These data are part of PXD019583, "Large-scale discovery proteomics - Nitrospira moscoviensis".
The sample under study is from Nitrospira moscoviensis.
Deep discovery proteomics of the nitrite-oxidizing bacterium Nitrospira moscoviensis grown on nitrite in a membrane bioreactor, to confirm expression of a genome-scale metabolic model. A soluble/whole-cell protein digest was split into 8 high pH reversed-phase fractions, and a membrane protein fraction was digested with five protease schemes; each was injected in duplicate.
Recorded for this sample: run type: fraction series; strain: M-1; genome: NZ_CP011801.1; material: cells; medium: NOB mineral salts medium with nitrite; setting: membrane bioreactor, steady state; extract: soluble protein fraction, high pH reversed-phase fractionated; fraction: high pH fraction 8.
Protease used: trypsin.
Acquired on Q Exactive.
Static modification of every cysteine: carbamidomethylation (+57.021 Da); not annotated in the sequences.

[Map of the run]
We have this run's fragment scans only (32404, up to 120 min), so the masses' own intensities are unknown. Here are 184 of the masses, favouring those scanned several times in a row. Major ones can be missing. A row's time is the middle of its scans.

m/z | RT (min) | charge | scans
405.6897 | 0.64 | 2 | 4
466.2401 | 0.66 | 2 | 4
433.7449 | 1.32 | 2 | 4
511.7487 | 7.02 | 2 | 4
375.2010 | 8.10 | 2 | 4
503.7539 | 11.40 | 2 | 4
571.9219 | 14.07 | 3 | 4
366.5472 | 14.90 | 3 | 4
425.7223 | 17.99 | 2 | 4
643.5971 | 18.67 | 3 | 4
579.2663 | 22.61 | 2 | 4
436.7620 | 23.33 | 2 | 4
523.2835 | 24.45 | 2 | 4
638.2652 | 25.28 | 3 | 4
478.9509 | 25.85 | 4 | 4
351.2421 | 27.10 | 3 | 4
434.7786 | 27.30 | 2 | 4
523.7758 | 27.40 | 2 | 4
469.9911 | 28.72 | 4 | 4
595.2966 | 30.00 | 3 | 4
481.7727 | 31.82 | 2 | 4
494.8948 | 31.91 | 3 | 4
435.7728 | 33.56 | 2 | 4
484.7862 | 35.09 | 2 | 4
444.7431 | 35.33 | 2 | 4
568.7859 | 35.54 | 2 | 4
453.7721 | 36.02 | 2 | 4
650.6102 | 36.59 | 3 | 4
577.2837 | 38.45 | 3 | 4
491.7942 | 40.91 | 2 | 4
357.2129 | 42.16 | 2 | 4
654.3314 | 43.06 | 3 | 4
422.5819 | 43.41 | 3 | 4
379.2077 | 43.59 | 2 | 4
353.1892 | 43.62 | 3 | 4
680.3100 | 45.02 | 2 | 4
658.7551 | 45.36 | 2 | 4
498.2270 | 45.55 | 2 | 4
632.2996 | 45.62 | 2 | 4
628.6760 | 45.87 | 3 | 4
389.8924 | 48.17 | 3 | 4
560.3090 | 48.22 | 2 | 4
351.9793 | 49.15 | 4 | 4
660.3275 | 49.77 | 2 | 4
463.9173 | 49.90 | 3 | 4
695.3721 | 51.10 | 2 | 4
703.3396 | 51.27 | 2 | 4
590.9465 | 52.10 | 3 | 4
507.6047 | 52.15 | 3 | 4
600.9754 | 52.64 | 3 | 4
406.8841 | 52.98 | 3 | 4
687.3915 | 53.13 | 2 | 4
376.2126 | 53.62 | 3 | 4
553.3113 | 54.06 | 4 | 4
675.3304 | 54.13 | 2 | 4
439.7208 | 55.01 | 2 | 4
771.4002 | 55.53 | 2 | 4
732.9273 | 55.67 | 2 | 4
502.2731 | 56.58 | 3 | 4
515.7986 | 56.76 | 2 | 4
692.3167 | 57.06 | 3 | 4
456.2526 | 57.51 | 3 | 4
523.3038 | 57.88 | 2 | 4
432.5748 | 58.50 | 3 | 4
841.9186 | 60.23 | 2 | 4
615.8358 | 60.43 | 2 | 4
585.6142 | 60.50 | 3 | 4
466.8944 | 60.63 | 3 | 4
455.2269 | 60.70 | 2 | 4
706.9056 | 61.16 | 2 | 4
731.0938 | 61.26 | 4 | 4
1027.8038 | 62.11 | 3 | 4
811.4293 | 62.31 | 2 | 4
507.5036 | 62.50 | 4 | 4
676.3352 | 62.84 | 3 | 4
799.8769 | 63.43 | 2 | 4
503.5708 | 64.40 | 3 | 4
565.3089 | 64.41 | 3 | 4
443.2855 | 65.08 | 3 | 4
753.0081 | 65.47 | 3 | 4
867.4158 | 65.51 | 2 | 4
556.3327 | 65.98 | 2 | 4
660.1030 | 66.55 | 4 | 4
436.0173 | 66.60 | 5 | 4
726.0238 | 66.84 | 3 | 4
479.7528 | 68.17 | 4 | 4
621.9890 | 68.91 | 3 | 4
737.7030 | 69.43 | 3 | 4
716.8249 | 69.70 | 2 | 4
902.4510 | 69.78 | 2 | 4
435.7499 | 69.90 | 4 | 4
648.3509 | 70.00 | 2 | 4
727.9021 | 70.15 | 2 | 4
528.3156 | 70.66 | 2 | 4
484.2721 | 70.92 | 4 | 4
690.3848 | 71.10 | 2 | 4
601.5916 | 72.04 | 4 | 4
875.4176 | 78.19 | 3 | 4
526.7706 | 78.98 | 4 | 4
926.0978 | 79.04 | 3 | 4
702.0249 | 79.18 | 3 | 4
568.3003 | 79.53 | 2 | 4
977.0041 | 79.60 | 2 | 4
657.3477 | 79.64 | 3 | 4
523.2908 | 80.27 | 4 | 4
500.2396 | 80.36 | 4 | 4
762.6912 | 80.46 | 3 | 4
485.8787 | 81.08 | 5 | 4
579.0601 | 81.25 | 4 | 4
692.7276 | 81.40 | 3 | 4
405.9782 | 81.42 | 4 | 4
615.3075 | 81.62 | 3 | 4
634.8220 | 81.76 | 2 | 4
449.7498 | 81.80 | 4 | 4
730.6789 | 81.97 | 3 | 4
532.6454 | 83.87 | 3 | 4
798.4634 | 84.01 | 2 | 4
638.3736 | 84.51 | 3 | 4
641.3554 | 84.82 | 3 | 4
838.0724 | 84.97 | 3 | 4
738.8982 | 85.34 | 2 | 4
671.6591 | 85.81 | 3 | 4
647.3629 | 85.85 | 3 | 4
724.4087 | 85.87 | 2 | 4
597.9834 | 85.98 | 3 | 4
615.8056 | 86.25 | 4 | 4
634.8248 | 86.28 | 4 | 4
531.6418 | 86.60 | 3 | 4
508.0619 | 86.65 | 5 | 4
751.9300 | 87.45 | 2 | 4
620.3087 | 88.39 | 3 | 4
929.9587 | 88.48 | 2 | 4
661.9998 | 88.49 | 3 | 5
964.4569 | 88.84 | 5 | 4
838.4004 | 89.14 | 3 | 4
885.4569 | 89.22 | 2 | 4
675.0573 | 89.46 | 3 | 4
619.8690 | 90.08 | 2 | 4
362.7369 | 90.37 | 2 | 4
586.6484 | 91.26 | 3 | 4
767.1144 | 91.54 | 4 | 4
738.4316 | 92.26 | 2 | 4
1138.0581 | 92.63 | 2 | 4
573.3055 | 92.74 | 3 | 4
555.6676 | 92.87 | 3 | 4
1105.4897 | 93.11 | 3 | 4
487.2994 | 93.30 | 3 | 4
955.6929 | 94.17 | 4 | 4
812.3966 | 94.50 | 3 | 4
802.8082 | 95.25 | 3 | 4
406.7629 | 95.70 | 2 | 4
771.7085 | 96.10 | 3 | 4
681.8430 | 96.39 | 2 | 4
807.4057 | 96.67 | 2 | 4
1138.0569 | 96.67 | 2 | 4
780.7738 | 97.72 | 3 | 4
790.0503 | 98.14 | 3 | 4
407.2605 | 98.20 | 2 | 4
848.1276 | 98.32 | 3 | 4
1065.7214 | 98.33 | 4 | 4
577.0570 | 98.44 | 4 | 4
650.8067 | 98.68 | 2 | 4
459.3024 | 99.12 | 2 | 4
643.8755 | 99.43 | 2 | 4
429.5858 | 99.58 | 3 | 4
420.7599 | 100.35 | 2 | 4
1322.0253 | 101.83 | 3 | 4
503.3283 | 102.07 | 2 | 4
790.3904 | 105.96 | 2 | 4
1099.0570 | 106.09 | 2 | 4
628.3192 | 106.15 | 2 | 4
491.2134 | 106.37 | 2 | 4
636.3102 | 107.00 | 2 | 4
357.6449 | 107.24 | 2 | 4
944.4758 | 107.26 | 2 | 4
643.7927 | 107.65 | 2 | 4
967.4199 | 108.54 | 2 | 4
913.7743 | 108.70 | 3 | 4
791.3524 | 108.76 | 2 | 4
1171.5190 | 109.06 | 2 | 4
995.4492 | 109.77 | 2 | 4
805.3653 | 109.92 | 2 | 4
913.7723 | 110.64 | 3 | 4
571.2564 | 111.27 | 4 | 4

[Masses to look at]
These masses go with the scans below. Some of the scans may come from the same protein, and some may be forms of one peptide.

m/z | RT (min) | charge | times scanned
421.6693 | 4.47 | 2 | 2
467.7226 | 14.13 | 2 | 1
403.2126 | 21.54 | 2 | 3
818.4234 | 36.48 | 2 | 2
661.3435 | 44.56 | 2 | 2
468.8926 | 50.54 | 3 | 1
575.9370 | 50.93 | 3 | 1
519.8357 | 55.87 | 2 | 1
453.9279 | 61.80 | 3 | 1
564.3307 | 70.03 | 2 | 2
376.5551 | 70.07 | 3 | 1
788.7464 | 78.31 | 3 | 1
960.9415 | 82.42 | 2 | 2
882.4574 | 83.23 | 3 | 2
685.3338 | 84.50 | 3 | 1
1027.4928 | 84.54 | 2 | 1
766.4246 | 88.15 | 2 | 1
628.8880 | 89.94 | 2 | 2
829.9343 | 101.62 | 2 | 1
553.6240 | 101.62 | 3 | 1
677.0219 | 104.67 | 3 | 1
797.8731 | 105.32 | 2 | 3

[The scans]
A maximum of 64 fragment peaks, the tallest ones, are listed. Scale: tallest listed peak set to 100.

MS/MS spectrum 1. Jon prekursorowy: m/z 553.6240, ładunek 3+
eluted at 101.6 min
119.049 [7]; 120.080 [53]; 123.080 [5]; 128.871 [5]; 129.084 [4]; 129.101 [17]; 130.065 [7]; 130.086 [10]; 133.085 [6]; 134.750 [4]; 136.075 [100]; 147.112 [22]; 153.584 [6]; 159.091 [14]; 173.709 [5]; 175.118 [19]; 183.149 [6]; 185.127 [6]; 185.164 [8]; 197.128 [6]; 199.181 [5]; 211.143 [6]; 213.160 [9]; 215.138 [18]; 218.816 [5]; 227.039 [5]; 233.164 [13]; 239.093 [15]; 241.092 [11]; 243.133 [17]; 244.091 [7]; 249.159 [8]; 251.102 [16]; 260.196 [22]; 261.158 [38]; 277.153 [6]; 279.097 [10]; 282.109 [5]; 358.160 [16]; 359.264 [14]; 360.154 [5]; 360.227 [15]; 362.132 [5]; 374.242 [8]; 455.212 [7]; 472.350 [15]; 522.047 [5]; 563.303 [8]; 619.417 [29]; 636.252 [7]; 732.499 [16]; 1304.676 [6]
Match: LEDYDQYLFLVLK (secure)
Protein: Magnesium transport protein CorA (corA, A0A0K2GKM9)
Peak assignments: Imm-Y (136.075); Imm-F (120.080); int(LF) (261.158); y_5 (619.417); y_2 (260.196); y_1 (147.112); a_2 (215.138); y_1-H2O (129.101); b_2 (243.133); int(DY-CO) (251.102); b_3 (358.160); y_6 (732.499); y_4 (472.350); int(FLV) (360.227); y_3 (359.264); int(LF-CO) (233.164); y_1-NH3 (130.086); int(DY) (279.097); int(LV) (213.160); int(LFL) (374.242); int(YL-CO) (249.159); int(LV-CO) (185.164); b_5 (636.252); int(DQ) (244.091); int(YL) (277.153)

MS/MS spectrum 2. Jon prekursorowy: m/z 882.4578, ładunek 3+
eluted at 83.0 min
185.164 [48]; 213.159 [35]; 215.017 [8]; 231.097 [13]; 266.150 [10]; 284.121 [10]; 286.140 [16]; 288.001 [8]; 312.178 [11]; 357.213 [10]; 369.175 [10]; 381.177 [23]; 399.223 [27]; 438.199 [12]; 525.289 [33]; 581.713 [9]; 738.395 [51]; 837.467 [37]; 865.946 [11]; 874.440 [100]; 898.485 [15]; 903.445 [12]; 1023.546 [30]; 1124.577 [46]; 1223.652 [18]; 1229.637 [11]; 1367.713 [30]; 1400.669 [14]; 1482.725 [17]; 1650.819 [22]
Match: LVADVTELGPPADGSVTWVNVGGVHR (secure)
Protein: Magnesium transport protein CorA (corA, A0A0K2GKM9)
Peak assignments: y_17²⁺ (874.440); y_7 (738.395); a_2 (185.164); y_10 (1124.577); y_8 (837.467); b_2 (213.159); y_5 (525.289); y_13 (1367.713); y_9 (1023.546); b_4 (399.223); int(PPAD) (381.177); y_16 (1650.819); y_11 (1223.652); y_14 (1482.725); int(VAD) (286.140); b_9 (898.485); int(TE) (231.097); int(PPADG) (438.199); y_2 (312.178); y_17-NH3²⁺ (865.946); int(PPA) (266.150); int(PAD) (284.121)

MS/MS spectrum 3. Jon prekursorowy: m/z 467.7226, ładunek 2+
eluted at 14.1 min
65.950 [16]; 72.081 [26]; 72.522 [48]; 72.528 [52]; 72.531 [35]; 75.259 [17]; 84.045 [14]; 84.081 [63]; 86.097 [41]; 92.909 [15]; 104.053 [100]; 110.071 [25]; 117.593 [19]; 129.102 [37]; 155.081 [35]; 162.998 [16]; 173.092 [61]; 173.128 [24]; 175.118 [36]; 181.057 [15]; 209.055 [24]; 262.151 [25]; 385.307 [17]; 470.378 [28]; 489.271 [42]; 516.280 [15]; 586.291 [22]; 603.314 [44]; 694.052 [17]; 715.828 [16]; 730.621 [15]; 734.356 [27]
Match: EAMNNLSR (secure)
Protein: Magnesium transport protein CorA (corA, A0A0K2GKM9)
Peak assignments: Imm-M (104.053); a_2 (173.092); y_5 (603.314); y_4 (489.271); Imm-L/I (86.097); y_1 (175.118); y_6 (734.356); y_2 (262.151); y_5-NH3 (586.291); Imm-E-H2O (84.045)

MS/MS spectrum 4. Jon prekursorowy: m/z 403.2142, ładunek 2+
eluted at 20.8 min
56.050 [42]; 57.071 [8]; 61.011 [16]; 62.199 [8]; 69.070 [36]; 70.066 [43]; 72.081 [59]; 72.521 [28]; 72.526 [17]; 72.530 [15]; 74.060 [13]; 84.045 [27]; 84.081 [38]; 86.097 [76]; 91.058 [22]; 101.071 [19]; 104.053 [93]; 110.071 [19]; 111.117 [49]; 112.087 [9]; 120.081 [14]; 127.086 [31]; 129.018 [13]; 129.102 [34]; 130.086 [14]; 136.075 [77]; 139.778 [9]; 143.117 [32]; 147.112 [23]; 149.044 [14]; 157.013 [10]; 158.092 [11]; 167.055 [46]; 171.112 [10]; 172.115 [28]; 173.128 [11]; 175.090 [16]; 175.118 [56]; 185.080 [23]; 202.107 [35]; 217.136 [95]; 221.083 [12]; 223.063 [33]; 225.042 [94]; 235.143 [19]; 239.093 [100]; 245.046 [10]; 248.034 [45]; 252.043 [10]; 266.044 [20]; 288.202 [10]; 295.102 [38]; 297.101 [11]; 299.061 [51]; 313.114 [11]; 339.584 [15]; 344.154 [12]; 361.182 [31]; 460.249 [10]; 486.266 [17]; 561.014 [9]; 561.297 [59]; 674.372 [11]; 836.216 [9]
Match: MLTVGER (secure)
Protein: Magnesium transport protein CorA (corA, A0A0K2GKM9)
Peak assignments: a_2 (217.136); Imm-M (104.053); Imm-L/I (86.097); Imm-V (72.081); y_5 (561.297); y_1 (175.118); y_3 (361.182); Imm-E-H2O (84.045); Imm-T (74.060); y_3-NH3 (344.154); y_1-NH3 (158.092); y_4 (460.249); Imm-R-NH3 (112.087)

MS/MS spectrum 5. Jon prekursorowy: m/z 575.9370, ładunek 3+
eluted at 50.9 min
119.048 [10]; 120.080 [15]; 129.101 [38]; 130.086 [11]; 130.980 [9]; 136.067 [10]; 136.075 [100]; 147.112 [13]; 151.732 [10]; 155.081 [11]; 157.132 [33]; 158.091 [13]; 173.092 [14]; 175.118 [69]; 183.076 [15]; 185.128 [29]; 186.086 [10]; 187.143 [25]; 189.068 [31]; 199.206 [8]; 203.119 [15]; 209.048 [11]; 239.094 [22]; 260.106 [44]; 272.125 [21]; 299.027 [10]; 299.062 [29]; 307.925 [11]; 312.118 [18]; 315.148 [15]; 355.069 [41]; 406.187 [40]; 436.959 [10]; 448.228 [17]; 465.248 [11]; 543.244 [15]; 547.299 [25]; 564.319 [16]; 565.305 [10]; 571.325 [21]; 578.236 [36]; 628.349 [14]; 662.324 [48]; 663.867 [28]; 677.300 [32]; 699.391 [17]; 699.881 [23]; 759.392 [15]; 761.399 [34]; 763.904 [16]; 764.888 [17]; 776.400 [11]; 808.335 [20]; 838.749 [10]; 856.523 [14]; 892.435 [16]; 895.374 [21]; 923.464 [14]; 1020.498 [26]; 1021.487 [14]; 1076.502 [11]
Match: LAVGQAQYSMVCNER (probable)
Protein: Aminomethyltransferase (gcvT, A0A0K2G6S5)
Peak assignments: Imm-Y (136.075); y_1 (175.118); y_4 (578.236); a_2 (157.132); y_5 (677.300); b_2 (185.128); y_7 (895.374); y_6 (808.335); y_1-NH3 (158.091)

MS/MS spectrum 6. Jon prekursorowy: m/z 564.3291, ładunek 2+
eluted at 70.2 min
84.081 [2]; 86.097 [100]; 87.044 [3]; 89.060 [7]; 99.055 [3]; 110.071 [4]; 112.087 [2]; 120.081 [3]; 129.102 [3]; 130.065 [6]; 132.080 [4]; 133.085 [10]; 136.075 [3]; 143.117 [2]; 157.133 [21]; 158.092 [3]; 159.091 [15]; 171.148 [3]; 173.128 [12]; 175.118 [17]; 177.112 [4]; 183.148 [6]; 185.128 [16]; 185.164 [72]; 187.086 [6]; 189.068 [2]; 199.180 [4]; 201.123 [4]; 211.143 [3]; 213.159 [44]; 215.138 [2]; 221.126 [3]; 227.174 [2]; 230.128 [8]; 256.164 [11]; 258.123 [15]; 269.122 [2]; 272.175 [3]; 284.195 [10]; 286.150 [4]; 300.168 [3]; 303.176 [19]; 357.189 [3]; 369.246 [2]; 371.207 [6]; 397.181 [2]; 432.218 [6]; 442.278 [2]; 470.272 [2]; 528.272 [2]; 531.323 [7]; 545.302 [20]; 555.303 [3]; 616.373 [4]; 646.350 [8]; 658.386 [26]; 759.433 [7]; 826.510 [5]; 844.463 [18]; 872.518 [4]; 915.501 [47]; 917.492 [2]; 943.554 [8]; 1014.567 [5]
Match: IVAWLLEQR (secure)
Protein: Aminomethyltransferase (gcvT, A0A0K2G6S5)
Peak assignments: Imm-L/I (86.097); a_2 (185.164); y_7 (915.501); b_2 (213.159); y_5 (658.386); y_4 (545.302); y_2 (303.176); y_6 (844.463); y_1 (175.118); int(AW) (258.123); Imm-W (159.091); b_3 (284.195); int(AW-CO) (230.128); int(AWL) (371.207); y_3 (432.218); y_8 (1014.567); y_2-NH3 (286.150); int(LL-CO) (199.180); y_1-NH3 (158.092); int(WL-CO) (272.175); int(WL) (300.168); int(VAW) (357.189); int(LL) (227.174); a_4 (442.278); b_4 (470.272); Imm-R-NH3 (112.087); y_4-NH3 (528.272)

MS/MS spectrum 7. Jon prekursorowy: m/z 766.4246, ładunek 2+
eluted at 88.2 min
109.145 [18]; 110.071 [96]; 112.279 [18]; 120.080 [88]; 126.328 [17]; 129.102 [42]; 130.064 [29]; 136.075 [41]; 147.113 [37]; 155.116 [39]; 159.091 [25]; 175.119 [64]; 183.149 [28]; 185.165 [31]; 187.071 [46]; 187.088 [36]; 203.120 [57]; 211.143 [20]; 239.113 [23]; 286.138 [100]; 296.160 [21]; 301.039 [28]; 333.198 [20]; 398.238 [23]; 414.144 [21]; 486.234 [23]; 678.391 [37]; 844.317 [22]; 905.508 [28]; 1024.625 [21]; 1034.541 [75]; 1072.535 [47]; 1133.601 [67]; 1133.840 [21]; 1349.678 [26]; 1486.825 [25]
Match: GEVLVEQVSFVLGR (probable)
Protein: Magnesium transport protein CorA (corA, A0A0K2GKM9)
Peak assignments: b_3 (286.138); Imm-F (120.080); y_1 (175.119); b_2 (187.071); y_6 (678.391)

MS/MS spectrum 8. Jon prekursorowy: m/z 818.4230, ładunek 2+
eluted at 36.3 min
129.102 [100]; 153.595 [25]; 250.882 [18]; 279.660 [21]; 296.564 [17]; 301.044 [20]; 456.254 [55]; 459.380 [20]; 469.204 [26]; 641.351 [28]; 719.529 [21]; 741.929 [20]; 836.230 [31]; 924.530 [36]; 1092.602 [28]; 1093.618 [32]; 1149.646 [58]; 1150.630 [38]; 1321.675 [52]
Match: EGKGDGPAGAILNPSPR (probable)
Protein: Putative Monoheme cytochrome c (NITMOv2_3685, A0A0K2GHH6)
Peak assignments: y_12 (1149.646); y_4 (456.254); y_14 (1321.675); y_9 (924.530); y_11 (1092.602); b_5-H2O (469.204)

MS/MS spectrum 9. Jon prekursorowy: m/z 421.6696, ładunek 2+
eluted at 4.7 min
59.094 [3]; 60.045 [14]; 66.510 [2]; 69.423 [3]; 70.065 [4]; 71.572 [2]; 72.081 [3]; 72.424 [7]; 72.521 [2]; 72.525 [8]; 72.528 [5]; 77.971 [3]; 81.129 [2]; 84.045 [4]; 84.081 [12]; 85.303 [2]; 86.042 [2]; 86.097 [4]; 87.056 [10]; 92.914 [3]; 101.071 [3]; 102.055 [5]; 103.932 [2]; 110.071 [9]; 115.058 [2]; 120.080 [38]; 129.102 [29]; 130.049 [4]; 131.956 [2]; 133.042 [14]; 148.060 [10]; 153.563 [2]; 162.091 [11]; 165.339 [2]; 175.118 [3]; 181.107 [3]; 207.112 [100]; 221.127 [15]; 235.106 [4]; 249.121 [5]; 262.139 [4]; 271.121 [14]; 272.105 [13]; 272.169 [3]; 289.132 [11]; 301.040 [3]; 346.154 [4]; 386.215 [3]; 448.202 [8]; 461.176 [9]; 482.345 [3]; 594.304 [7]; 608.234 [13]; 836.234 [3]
Match: unassigned

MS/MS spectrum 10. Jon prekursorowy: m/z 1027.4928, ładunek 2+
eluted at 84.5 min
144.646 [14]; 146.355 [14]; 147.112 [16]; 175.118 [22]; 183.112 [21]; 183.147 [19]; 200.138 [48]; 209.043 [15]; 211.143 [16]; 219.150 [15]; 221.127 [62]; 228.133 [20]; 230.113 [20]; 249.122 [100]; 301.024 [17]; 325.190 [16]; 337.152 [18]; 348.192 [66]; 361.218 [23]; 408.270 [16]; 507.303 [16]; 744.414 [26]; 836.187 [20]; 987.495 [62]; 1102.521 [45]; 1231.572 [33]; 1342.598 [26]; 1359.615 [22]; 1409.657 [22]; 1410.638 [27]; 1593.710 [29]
Match: TFVLSFQEN[Deamidated]GADVFHSVR (secure)
Protein: Magnesium transport protein CorA (corA, A0A0K2GKM9)
Peak assignments: b_2 (249.122); b_3 (348.192); y_9 (987.495); a_2 (221.127); y_10 (1102.521); y_11 (1231.572); y_14 (1593.710); y_12-NH3 (1342.598); y_6 (744.414); y_3 (361.218); y_1 (175.118); y_12 (1359.615); b_13 (1409.657)

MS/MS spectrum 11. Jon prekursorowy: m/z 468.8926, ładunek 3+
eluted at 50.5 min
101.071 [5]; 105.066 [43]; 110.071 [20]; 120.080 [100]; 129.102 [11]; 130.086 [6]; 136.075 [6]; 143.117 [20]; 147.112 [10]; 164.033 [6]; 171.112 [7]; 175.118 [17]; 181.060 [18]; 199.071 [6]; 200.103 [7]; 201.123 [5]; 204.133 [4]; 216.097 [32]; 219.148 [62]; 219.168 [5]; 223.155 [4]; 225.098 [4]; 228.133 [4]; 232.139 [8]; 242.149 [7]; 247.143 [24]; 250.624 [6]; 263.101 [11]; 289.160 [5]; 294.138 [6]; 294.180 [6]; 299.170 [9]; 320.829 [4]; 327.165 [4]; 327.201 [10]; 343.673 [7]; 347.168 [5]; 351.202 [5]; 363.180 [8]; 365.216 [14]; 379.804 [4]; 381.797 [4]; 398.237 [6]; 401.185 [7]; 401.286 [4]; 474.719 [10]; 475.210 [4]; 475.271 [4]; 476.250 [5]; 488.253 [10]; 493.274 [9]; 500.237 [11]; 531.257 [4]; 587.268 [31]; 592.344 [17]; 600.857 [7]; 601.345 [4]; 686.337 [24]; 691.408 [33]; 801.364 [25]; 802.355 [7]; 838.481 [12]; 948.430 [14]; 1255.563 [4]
Match: SQAGLFDVSHMGR (secure)
Protein: Aminomethyltransferase (gcvT, A0A0K2G6S5)
Peak assignments: Imm-F (120.080); b_2 (216.097); y_5 (587.268); y_7 (801.364); y_6 (686.337); Imm-H (110.071); int(GL-CO) (143.117); y_1 (175.118); y_8 (948.430); y_4 (500.237); int(FD) (263.101); y_8²⁺ (474.719); y_3 (363.180); y_2 (232.139); int(GL) (171.112); int(AGL) (242.149); y_6²⁺ (343.673); y_7²⁺ (401.185); int(QA) (200.103); b_2-NH3 (199.071); y_4²⁺ (250.624); y_5²⁺ (294.138); Imm-Q (101.071); int(SH) (225.098); y_9²⁺ (531.257)

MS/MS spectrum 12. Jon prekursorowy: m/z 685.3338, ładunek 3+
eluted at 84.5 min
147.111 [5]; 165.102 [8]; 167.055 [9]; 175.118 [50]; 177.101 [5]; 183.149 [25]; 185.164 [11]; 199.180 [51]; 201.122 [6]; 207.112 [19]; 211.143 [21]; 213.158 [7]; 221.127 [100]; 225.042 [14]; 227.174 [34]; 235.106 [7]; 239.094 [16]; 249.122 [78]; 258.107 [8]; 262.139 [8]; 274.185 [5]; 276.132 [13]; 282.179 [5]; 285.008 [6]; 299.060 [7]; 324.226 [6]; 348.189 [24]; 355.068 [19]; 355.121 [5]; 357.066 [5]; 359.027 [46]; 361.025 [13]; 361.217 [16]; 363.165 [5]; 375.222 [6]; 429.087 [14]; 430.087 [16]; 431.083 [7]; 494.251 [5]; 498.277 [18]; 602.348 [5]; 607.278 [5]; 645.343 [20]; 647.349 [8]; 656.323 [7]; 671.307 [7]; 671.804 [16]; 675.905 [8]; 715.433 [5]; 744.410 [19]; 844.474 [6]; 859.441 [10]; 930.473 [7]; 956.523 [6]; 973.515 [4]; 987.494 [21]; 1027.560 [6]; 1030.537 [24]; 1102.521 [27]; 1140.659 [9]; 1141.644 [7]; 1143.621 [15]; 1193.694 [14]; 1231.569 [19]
Same neutral mass as scan 10, at another charge and at about the same time. Recurring here: scan 10's b_2, b_3, y_1, y_3, y_6, y_9, y_10 and y_11.
Match: TFVLSFQEN[Deamidated]GADVFHSVR (secure)
Protein: Magnesium transport protein CorA (corA, A0A0K2GKM9)
Peak assignments: a_2 (221.127); b_2 (249.122); y_1 (175.118); y_10 (1102.521); b_3 (348.189); y_9 (987.494); y_5 (645.343); y_11 (1231.569); y_6 (744.410); int(SF-CO) (207.112); y_4 (498.277); y_12-NH3²⁺ (671.804); y_3 (361.217); int(FQ) (276.132); int(VL-CO) (185.164); y_7 (859.441); int(QE) (258.107); y_12-H2O²⁺ (671.307); int(SF) (235.106); y_8 (930.473); int(VL) (213.158); int(LS) (201.122); y_2 (274.185); y_9²⁺ (494.251); y_11-H2O²⁺ (607.278); int(SFQ) (363.165)

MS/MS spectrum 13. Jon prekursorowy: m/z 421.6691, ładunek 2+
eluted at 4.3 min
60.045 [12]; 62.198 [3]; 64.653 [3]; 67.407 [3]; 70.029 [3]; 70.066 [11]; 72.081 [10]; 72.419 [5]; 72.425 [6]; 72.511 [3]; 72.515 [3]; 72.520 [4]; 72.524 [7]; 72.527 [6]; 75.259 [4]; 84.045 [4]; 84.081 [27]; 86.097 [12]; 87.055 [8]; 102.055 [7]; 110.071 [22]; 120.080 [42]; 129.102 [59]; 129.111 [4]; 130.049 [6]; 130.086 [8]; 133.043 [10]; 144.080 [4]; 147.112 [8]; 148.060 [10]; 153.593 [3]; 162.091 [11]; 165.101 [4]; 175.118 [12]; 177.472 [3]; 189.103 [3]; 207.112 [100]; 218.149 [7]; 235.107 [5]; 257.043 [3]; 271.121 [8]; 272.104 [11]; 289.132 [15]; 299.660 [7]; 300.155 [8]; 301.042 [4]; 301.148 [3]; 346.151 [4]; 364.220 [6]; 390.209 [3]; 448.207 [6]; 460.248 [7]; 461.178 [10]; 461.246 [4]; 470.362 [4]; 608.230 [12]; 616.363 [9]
Match: SFCKGDE (outside chance)
Protein: Putative Monoheme cytochrome c (NITMOv2_3685, A0A0K2GHH6), if the peptide is right
Peak assignments: a_2 (207.112); Imm-F (120.080); Imm-K-NH3 (84.081); y_5 (608.230); a_1 (60.045); int(CKGD) (461.178); y_1 (148.060); Imm-C(cam) (133.043); Imm-E (102.055); y_4 (448.207); y_1-H2O (130.049); b_2 (235.107); Imm-E-H2O (84.045); int(KGD) (301.148)

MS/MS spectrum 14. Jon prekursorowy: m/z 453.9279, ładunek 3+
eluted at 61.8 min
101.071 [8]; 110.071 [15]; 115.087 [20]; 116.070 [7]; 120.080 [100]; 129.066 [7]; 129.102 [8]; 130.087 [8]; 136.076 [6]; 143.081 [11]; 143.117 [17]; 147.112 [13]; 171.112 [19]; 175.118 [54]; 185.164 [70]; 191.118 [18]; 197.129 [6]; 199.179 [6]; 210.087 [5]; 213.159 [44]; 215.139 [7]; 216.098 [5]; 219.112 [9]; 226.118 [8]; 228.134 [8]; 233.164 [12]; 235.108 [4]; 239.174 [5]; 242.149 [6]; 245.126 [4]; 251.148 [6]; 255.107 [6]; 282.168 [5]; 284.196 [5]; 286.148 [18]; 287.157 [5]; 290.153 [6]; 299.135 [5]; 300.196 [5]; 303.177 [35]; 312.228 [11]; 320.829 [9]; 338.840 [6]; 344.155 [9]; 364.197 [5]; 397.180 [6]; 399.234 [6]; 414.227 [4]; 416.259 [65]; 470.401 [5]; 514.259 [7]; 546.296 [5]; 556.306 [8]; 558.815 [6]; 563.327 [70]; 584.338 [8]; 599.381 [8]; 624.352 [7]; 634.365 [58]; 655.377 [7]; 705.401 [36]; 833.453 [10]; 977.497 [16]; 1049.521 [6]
Match: VLVAGSGAAAFLQR (secure)
Protein: Aminomethyltransferase (gcvT, A0A0K2G6S5)
Peak assignments: Imm-F (120.080); a_2 (185.164); y_4 (563.327); y_3 (416.259); y_5 (634.365); y_1 (175.118); b_2 (213.159); y_6 (705.401); y_2 (303.177); int(AA-CO) (115.087); int(VA) (171.112); y_2-NH3 (286.148); int(AF-CO) (191.118); int(VA-CO) (143.117); b_3 (312.228); int(AA) (143.081); y_8 (833.453); int(AF) (219.112); int(VAG) (228.134); b_7 (584.338); Imm-Q (101.071); int(AG) (129.066); b_8 (655.377); y_3-NH3 (399.234); int(LQ) (242.149); int(AGS) (216.098); y_4²⁺ (282.168); y_4-NH3 (546.296); int(LVA) (284.196)

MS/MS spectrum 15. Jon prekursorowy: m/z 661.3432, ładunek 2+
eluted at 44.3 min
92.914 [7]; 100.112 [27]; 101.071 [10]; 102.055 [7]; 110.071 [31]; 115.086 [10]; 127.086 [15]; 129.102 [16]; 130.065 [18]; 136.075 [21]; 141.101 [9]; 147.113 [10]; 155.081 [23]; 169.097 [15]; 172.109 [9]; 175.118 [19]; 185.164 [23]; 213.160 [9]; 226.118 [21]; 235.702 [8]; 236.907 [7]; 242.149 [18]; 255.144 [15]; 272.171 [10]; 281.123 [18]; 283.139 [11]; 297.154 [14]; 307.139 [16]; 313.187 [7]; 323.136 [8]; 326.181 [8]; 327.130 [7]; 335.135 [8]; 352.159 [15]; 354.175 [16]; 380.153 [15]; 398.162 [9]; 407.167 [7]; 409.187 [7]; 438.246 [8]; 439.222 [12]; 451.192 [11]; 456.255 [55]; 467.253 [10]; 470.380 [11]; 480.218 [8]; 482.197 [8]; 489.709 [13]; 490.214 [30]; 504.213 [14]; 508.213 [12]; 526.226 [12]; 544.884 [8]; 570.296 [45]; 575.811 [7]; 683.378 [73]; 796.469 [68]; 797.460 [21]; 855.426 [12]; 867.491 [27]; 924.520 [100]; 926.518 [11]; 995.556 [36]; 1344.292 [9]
Match: GDGPAGAILNPSPR (secure)
Protein: Putative Monoheme cytochrome c (NITMOv2_3685, A0A0K2GHH6)
Peak assignments: y_9 (924.520); y_6 (683.378); y_7 (796.469); y_4 (456.255); y_5 (570.296); y_10 (995.556); y_8 (867.491); int(GP) (155.081); int(GPA) (226.118); y_1 (175.118); int(GAI) (242.149); int(GP-CO) (127.086); int(PA) (169.097); b_5-H2O (380.153); y_2-NH3 (255.144); int(PAGA) (297.154); b_7 (526.226); y_4-NH3 (439.222); b_7-H2O (508.213); int(GPAG) (283.139); y_2 (272.171); int(PA-CO) (141.101); b_5 (398.162); y_4-H2O (438.246); b_4 (327.130); int(AGAI) (313.187)

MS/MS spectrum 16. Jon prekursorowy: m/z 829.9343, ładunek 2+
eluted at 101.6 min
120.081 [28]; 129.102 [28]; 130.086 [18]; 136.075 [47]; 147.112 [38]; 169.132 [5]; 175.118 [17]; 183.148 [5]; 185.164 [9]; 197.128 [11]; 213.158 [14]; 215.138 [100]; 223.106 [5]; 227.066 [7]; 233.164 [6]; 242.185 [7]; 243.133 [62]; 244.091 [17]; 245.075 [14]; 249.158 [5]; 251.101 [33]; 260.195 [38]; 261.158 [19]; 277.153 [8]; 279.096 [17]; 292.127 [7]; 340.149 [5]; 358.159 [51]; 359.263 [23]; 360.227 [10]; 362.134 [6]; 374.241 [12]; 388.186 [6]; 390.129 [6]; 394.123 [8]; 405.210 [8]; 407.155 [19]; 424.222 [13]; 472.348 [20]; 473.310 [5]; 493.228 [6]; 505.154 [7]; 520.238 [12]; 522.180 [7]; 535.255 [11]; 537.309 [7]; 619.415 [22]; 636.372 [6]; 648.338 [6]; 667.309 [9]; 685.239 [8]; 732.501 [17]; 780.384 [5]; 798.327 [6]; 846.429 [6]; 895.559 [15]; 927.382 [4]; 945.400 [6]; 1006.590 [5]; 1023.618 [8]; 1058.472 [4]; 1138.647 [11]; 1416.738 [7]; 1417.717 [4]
The same neutral mass as scan 1, at another charge and at about the same time. Shared peaks include scan 1's b_2, b_3, y_1, y_2, y_3, y_4, y_5 and y_6.
Match: LEDYDQYLFLVLK (secure)
Protein: Magnesium transport protein CorA (corA, A0A0K2GKM9)
Peak assignments: a_2 (215.138); b_2 (243.133); b_3 (358.159); Imm-Y (136.075); y_1 (147.112); y_2 (260.195); int(DY-CO) (251.101); Imm-F (120.081); y_1-H2O (129.102); y_3 (359.263); y_5 (619.415); y_4 (472.348); int(YDQ) (407.155); int(LF) (261.158); y_1-NH3 (130.086); int(DQ) (244.091); int(DY) (279.096); y_6 (732.501); y_7 (895.559); int(LV) (213.158); int(ED) (245.075); int(YLF) (424.222); int(DQYL) (520.238); int(LFL) (374.241); y_9 (1138.647); int(FLV) (360.227); int(LV-CO) (185.164); int(YL) (277.153); int(QYL) (405.210); int(DYD) (394.123); y_8 (1023.618); y_11 (1416.738); int(ED-H2O) (227.066); int(QY) (292.127); int(YLFL) (537.309); int(DYDQ) (522.180); y_2-H2O (242.185); int(LF-CO) (233.164); int(YL-CO) (249.158); y_8-NH3 (1006.590); int(LFLV) (473.310); b_3-H2O (340.149)

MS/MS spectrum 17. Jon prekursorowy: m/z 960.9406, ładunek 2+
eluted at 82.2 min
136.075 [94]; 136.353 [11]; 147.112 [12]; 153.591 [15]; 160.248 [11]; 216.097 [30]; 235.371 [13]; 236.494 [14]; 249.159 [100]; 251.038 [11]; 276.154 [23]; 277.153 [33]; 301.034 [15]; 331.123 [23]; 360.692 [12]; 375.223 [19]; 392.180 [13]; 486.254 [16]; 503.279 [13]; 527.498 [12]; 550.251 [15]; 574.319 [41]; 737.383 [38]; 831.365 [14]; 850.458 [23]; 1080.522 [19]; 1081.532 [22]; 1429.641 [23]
Match: YLSQDSFDDIYAQVEK (secure)
Protein: S23 ribosomal protein (NITMOv2_3511, A0A0K2GG34)
Peak assignments: a_2 (249.159); Imm-Y (136.075); y_5 (574.319); y_6 (737.383); b_2 (277.153); int(SQ) (216.097); y_7 (850.458); y_2 (276.154); y_12 (1429.641); int(SQD) (331.123); y_9 M+1 (1081.532); y_9 (1080.522); y_3 (375.223); y_4-NH3 (486.254); y_4 (503.279); int(DIY) (392.180); y_1 (147.112)

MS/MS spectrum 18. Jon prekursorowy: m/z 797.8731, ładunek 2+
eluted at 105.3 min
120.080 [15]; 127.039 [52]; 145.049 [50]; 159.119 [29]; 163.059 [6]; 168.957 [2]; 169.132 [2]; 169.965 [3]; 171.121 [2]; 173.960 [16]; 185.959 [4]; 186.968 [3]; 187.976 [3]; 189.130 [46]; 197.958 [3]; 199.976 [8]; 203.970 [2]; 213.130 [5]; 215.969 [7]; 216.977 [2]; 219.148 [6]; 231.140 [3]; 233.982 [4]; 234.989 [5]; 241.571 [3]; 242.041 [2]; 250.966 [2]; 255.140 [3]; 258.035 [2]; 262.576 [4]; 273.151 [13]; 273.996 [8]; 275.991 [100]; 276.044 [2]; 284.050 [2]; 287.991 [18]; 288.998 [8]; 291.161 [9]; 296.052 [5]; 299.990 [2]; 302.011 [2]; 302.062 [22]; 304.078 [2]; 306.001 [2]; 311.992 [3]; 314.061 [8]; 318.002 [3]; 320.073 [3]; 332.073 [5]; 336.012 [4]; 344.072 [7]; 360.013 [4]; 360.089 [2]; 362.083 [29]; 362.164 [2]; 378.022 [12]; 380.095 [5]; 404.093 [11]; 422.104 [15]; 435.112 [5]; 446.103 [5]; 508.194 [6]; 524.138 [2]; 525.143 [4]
Match: not identified

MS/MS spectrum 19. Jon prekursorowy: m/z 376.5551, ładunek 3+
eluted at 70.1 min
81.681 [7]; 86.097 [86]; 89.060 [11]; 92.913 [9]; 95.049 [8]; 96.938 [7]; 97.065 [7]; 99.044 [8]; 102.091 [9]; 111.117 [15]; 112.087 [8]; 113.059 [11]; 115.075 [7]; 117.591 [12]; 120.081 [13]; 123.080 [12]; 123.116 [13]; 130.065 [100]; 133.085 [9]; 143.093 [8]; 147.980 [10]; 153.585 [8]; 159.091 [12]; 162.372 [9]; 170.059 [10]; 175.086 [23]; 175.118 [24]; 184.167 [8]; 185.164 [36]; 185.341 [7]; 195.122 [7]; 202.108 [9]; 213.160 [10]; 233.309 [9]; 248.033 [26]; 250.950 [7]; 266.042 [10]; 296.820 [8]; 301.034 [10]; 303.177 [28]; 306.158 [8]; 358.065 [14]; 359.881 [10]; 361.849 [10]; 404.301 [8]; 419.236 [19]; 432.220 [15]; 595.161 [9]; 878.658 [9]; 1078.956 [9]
Same neutral mass as scan 6, at another charge and at about the same time. The peaks in common include scan 6's b_2, y_1, y_2 and y_3.
Match: IVAWLLEQR (probable)
Protein: Aminomethyltransferase (gcvT, A0A0K2G6S5)
Peak assignments: Imm-L/I (86.097); a_2 (185.164); y_2 (303.177); y_1 (175.118); y_3 (432.220); Imm-W (159.091); b_2 (213.160); Imm-R-NH3 (112.087)

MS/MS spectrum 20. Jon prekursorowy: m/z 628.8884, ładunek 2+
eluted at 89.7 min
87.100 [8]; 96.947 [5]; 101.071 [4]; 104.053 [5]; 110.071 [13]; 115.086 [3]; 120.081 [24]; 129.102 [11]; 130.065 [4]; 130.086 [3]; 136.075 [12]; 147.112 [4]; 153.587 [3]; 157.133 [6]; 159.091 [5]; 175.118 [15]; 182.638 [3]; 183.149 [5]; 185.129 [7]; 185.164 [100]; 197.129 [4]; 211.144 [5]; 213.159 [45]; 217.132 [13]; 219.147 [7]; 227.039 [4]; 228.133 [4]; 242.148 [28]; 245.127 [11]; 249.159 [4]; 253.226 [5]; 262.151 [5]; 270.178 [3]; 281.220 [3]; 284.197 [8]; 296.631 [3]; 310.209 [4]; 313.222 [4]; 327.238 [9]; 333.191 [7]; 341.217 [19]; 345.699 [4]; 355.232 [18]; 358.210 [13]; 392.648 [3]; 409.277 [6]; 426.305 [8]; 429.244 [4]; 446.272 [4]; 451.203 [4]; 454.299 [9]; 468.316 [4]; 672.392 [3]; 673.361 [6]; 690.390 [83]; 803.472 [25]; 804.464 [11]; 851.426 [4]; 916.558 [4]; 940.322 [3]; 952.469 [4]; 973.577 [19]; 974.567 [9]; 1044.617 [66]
Match: VIAGLLPFLASR (secure)
Protein: Pup deamidase/depupylase (dop, A0A0K2G8D5)
Peak assignments: a_2 (185.164); y_6 (690.390); y_10 (1044.617); b_2 (213.159); int(IAG) (242.148); y_7 (803.472); Imm-F (120.081); y_9 (973.577); b_4 (341.217); int(IAGL) (355.232); y_1 (175.118); int(LPF) (358.210); y_2-NH3 (245.127); b_5 (454.299); b_3 (284.197); a_5 (426.305); y_3 (333.191); int(IA) (185.129); y_6-NH3 (673.361); int(IA-CO) (157.133); y_2 (262.151); int(LP-CO) (183.149); int(LP) (211.144); y_4-NH3 (429.244); y_6²⁺ (345.699); y_8 (916.558); a_4 (313.222); y_4 (446.272)

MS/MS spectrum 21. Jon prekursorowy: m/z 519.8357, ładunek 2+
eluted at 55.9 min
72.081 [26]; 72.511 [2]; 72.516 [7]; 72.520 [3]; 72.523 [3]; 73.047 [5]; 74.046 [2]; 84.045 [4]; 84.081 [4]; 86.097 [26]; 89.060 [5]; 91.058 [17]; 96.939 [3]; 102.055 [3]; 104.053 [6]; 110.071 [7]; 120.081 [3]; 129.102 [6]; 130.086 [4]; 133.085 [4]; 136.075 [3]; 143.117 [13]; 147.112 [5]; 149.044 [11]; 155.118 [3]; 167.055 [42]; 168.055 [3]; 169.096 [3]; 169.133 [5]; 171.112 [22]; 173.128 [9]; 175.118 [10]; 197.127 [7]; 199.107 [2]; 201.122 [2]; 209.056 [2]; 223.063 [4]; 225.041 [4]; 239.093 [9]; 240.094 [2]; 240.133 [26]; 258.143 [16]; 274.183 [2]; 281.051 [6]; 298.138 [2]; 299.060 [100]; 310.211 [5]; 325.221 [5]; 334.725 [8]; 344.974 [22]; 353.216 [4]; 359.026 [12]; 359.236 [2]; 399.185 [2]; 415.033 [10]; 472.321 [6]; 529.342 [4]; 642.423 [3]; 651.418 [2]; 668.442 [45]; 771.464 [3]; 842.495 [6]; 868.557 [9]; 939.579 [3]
Match: VASIPVLIAR (secure)
Protein: Aminomethyltransferase (gcvT, A0A0K2G6S5)
Peak assignments: y_6 (668.442); Imm-V (72.081); Imm-L/I (86.097); b_3-H2O (240.133); b_2 (171.112); b_3 (258.143); a_2 (143.117); y_1 (175.118); y_8 (868.557); y_6²⁺ (334.725); y_4 (472.321); int(IPV) (310.211); b_4-H2O (353.216); y_6-NH3 (651.418); y_3 (359.236)

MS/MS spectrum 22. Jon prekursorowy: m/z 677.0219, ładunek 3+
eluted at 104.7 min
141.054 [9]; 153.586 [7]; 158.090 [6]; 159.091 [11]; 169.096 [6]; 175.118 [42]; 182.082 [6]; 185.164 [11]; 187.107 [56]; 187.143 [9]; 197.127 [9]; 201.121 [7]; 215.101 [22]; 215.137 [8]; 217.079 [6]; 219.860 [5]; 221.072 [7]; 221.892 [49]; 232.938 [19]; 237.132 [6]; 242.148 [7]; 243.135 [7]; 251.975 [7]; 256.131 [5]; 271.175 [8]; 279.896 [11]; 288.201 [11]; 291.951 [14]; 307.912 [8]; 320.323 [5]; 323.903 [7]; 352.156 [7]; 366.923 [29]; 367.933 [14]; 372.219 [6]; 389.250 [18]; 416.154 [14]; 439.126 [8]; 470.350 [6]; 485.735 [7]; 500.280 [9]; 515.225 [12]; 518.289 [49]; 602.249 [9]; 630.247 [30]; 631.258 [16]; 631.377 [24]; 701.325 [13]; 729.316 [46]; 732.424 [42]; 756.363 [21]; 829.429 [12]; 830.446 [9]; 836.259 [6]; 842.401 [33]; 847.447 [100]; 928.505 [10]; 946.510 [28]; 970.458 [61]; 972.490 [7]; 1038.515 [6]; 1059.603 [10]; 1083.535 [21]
Match: DVYDHVIQIVDTIETLR (secure)
Protein: Magnesium transport protein CorA (corA, A0A0K2GKM9)
Peak assignments: y_7 (847.447); b_8 (970.458); a_2 (187.107); y_4 (518.289); b_6 (729.316); y_1 (175.118); y_6 (732.424); b_7 (842.401); b_5 (630.247); y_8 (946.510); y_5 (631.377); b_2 (215.101); b_9 (1083.535); y_3 (389.250); int(YDH) (416.154); a_6 (701.325); int(VYDH) (515.225); y_7-H2O (829.429); y_2 (288.201); y_9 (1059.603); y_8-H2O (928.505); y_4-H2O (500.280); int(TI-CO) (187.143); int(TI-H2O) (197.127); int(TI) (215.137); y_2-NH3 (271.175); int(IQ) (242.148); b_8²⁺ (485.735); int(IE) (243.135); int(HV) (237.132); y_3-NH3 (372.219); y_1-NH3 (158.090); int(DT) (217.079)

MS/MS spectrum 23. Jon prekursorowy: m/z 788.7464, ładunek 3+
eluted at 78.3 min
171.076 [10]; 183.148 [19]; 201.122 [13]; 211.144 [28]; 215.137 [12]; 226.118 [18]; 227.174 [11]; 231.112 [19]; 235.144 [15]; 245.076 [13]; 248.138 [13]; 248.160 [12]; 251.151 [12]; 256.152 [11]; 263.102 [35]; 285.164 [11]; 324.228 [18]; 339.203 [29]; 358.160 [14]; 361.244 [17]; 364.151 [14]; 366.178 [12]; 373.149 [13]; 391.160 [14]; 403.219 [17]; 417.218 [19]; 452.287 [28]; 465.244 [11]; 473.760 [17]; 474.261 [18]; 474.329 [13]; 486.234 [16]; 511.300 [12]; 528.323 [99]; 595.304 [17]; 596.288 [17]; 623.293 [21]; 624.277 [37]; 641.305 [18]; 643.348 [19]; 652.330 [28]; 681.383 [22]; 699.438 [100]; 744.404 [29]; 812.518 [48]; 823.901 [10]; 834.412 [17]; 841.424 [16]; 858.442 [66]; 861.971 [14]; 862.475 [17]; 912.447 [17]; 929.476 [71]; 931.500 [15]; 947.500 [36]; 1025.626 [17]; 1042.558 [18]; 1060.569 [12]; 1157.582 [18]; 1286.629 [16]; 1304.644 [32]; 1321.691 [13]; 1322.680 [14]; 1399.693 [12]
Match: QFDLHPLLLEDIANTDQRPK at M+1 (secure)
Protein: Magnesium transport protein CorA (corA, A0A0K2GKM9)
Peak assignments: y_4 (528.323); y_8 (929.476); y_7 (858.442); b_5-NH3 (624.277); b_8-NH3 (947.500); int(FD) (263.102); b_11-NH3 (1304.644); y_6 (744.404); b_11-H2O²⁺ (652.330); int(PL) (211.144); int(PLLLED) (681.383); b_5-H2O (623.293); int(PL-CO) (183.148); b_7-H2O²⁺ (417.218); y_5 (643.348); b_8-NH3²⁺ (474.261); int(PLL) (324.228); b_5 (641.305); y_10 (1157.582); y_9 (1042.558); y_8-NH3 (912.447); b_7-NH3 (834.412); y_15²⁺ M+1 (862.475); b_8-H2O²⁺ (473.760); y_11 (1286.629); b_4-H2O (486.234); y_7-NH3 (841.424); int(LED) (358.160); b_3 (391.160); y_15²⁺ (861.971); a_2 (248.138); b_11 (1321.691); b_3-H2O (373.149); int(ED) (245.076); b_9-NH3 (1060.569); y_12 (1399.693); int(DLH) (366.178); int(LH) (251.151); y_4-NH3 (511.300); int(LL) (227.174); y_4-NH3²⁺ (256.152); int(QR) (285.164); y_8²⁺ (465.244)

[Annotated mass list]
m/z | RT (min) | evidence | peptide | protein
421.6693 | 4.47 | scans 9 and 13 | SFCKGDE (only a guess) | Putative Monoheme cytochrome c (A0A0K2GHH6), if the peptide is right
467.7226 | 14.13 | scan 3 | EAMNNLSR | corA
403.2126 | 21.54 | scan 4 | MLTVGER | corA
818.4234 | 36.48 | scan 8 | EGKGDGPAGAILNPSPR | Putative Monoheme cytochrome c (A0A0K2GHH6)
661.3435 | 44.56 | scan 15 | GDGPAGAILNPSPR | Putative Monoheme cytochrome c (A0A0K2GHH6)
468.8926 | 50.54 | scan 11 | SQAGLFDVSHMGR | gcvT
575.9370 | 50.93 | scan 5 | LAVGQAQYSMVCNER | gcvT
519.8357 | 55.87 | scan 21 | VASIPVLIAR | gcvT
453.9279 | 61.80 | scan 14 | VLVAGSGAAAFLQR | gcvT
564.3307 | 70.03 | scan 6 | IVAWLLEQR | gcvT
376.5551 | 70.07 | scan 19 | IVAWLLEQR | gcvT
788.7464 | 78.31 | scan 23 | QFDLHPLLLEDIANTDQRPK at M+1 | corA
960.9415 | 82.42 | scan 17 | YLSQDSFDDIYAQVEK | S23 ribosomal protein (A0A0K2GG34)
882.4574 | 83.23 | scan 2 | LVADVTELGPPADGSVTWVNVGGVHR | corA
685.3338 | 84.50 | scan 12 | TFVLSFQEN[Deamidated]GADVFHSVR | corA
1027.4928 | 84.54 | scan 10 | TFVLSFQEN[Deamidated]GADVFHSVR | corA
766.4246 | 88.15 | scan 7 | GEVLVEQVSFVLGR | corA
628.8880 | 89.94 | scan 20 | VIAGLLPFLASR | dop
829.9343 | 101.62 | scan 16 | LEDYDQYLFLVLK | corA
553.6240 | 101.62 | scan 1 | LEDYDQYLFLVLK | corA
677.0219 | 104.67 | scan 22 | DVYDHVIQIVDTIETLR | corA
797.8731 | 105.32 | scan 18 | unlabelled | -

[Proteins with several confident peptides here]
- Scans 1, 2, 3, 4, 7, 10, 12, 16, 22 and 23: 8 peptides of Magnesium transport protein CorA (corA, A0A0K2GKM9). These scans cover residues 45-70, 80-151, 230-237 and 253-269 of its 351 residues.
- Scans 5, 6, 11, 14, 19 and 21: 5 peptides of Aminomethyltransferase (gcvT, A0A0K2G6S5). These scans cover residues 41-67, 76-90, 119-127 and 177-186 of its 367 residues.
- Scans 8 and 15: 2 peptides of Putative Monoheme cytochrome c (NITMOv2_3685, A0A0K2GHH6). These scans cover residues 76-92 of its 149 residues. Scan 13 may belong here too.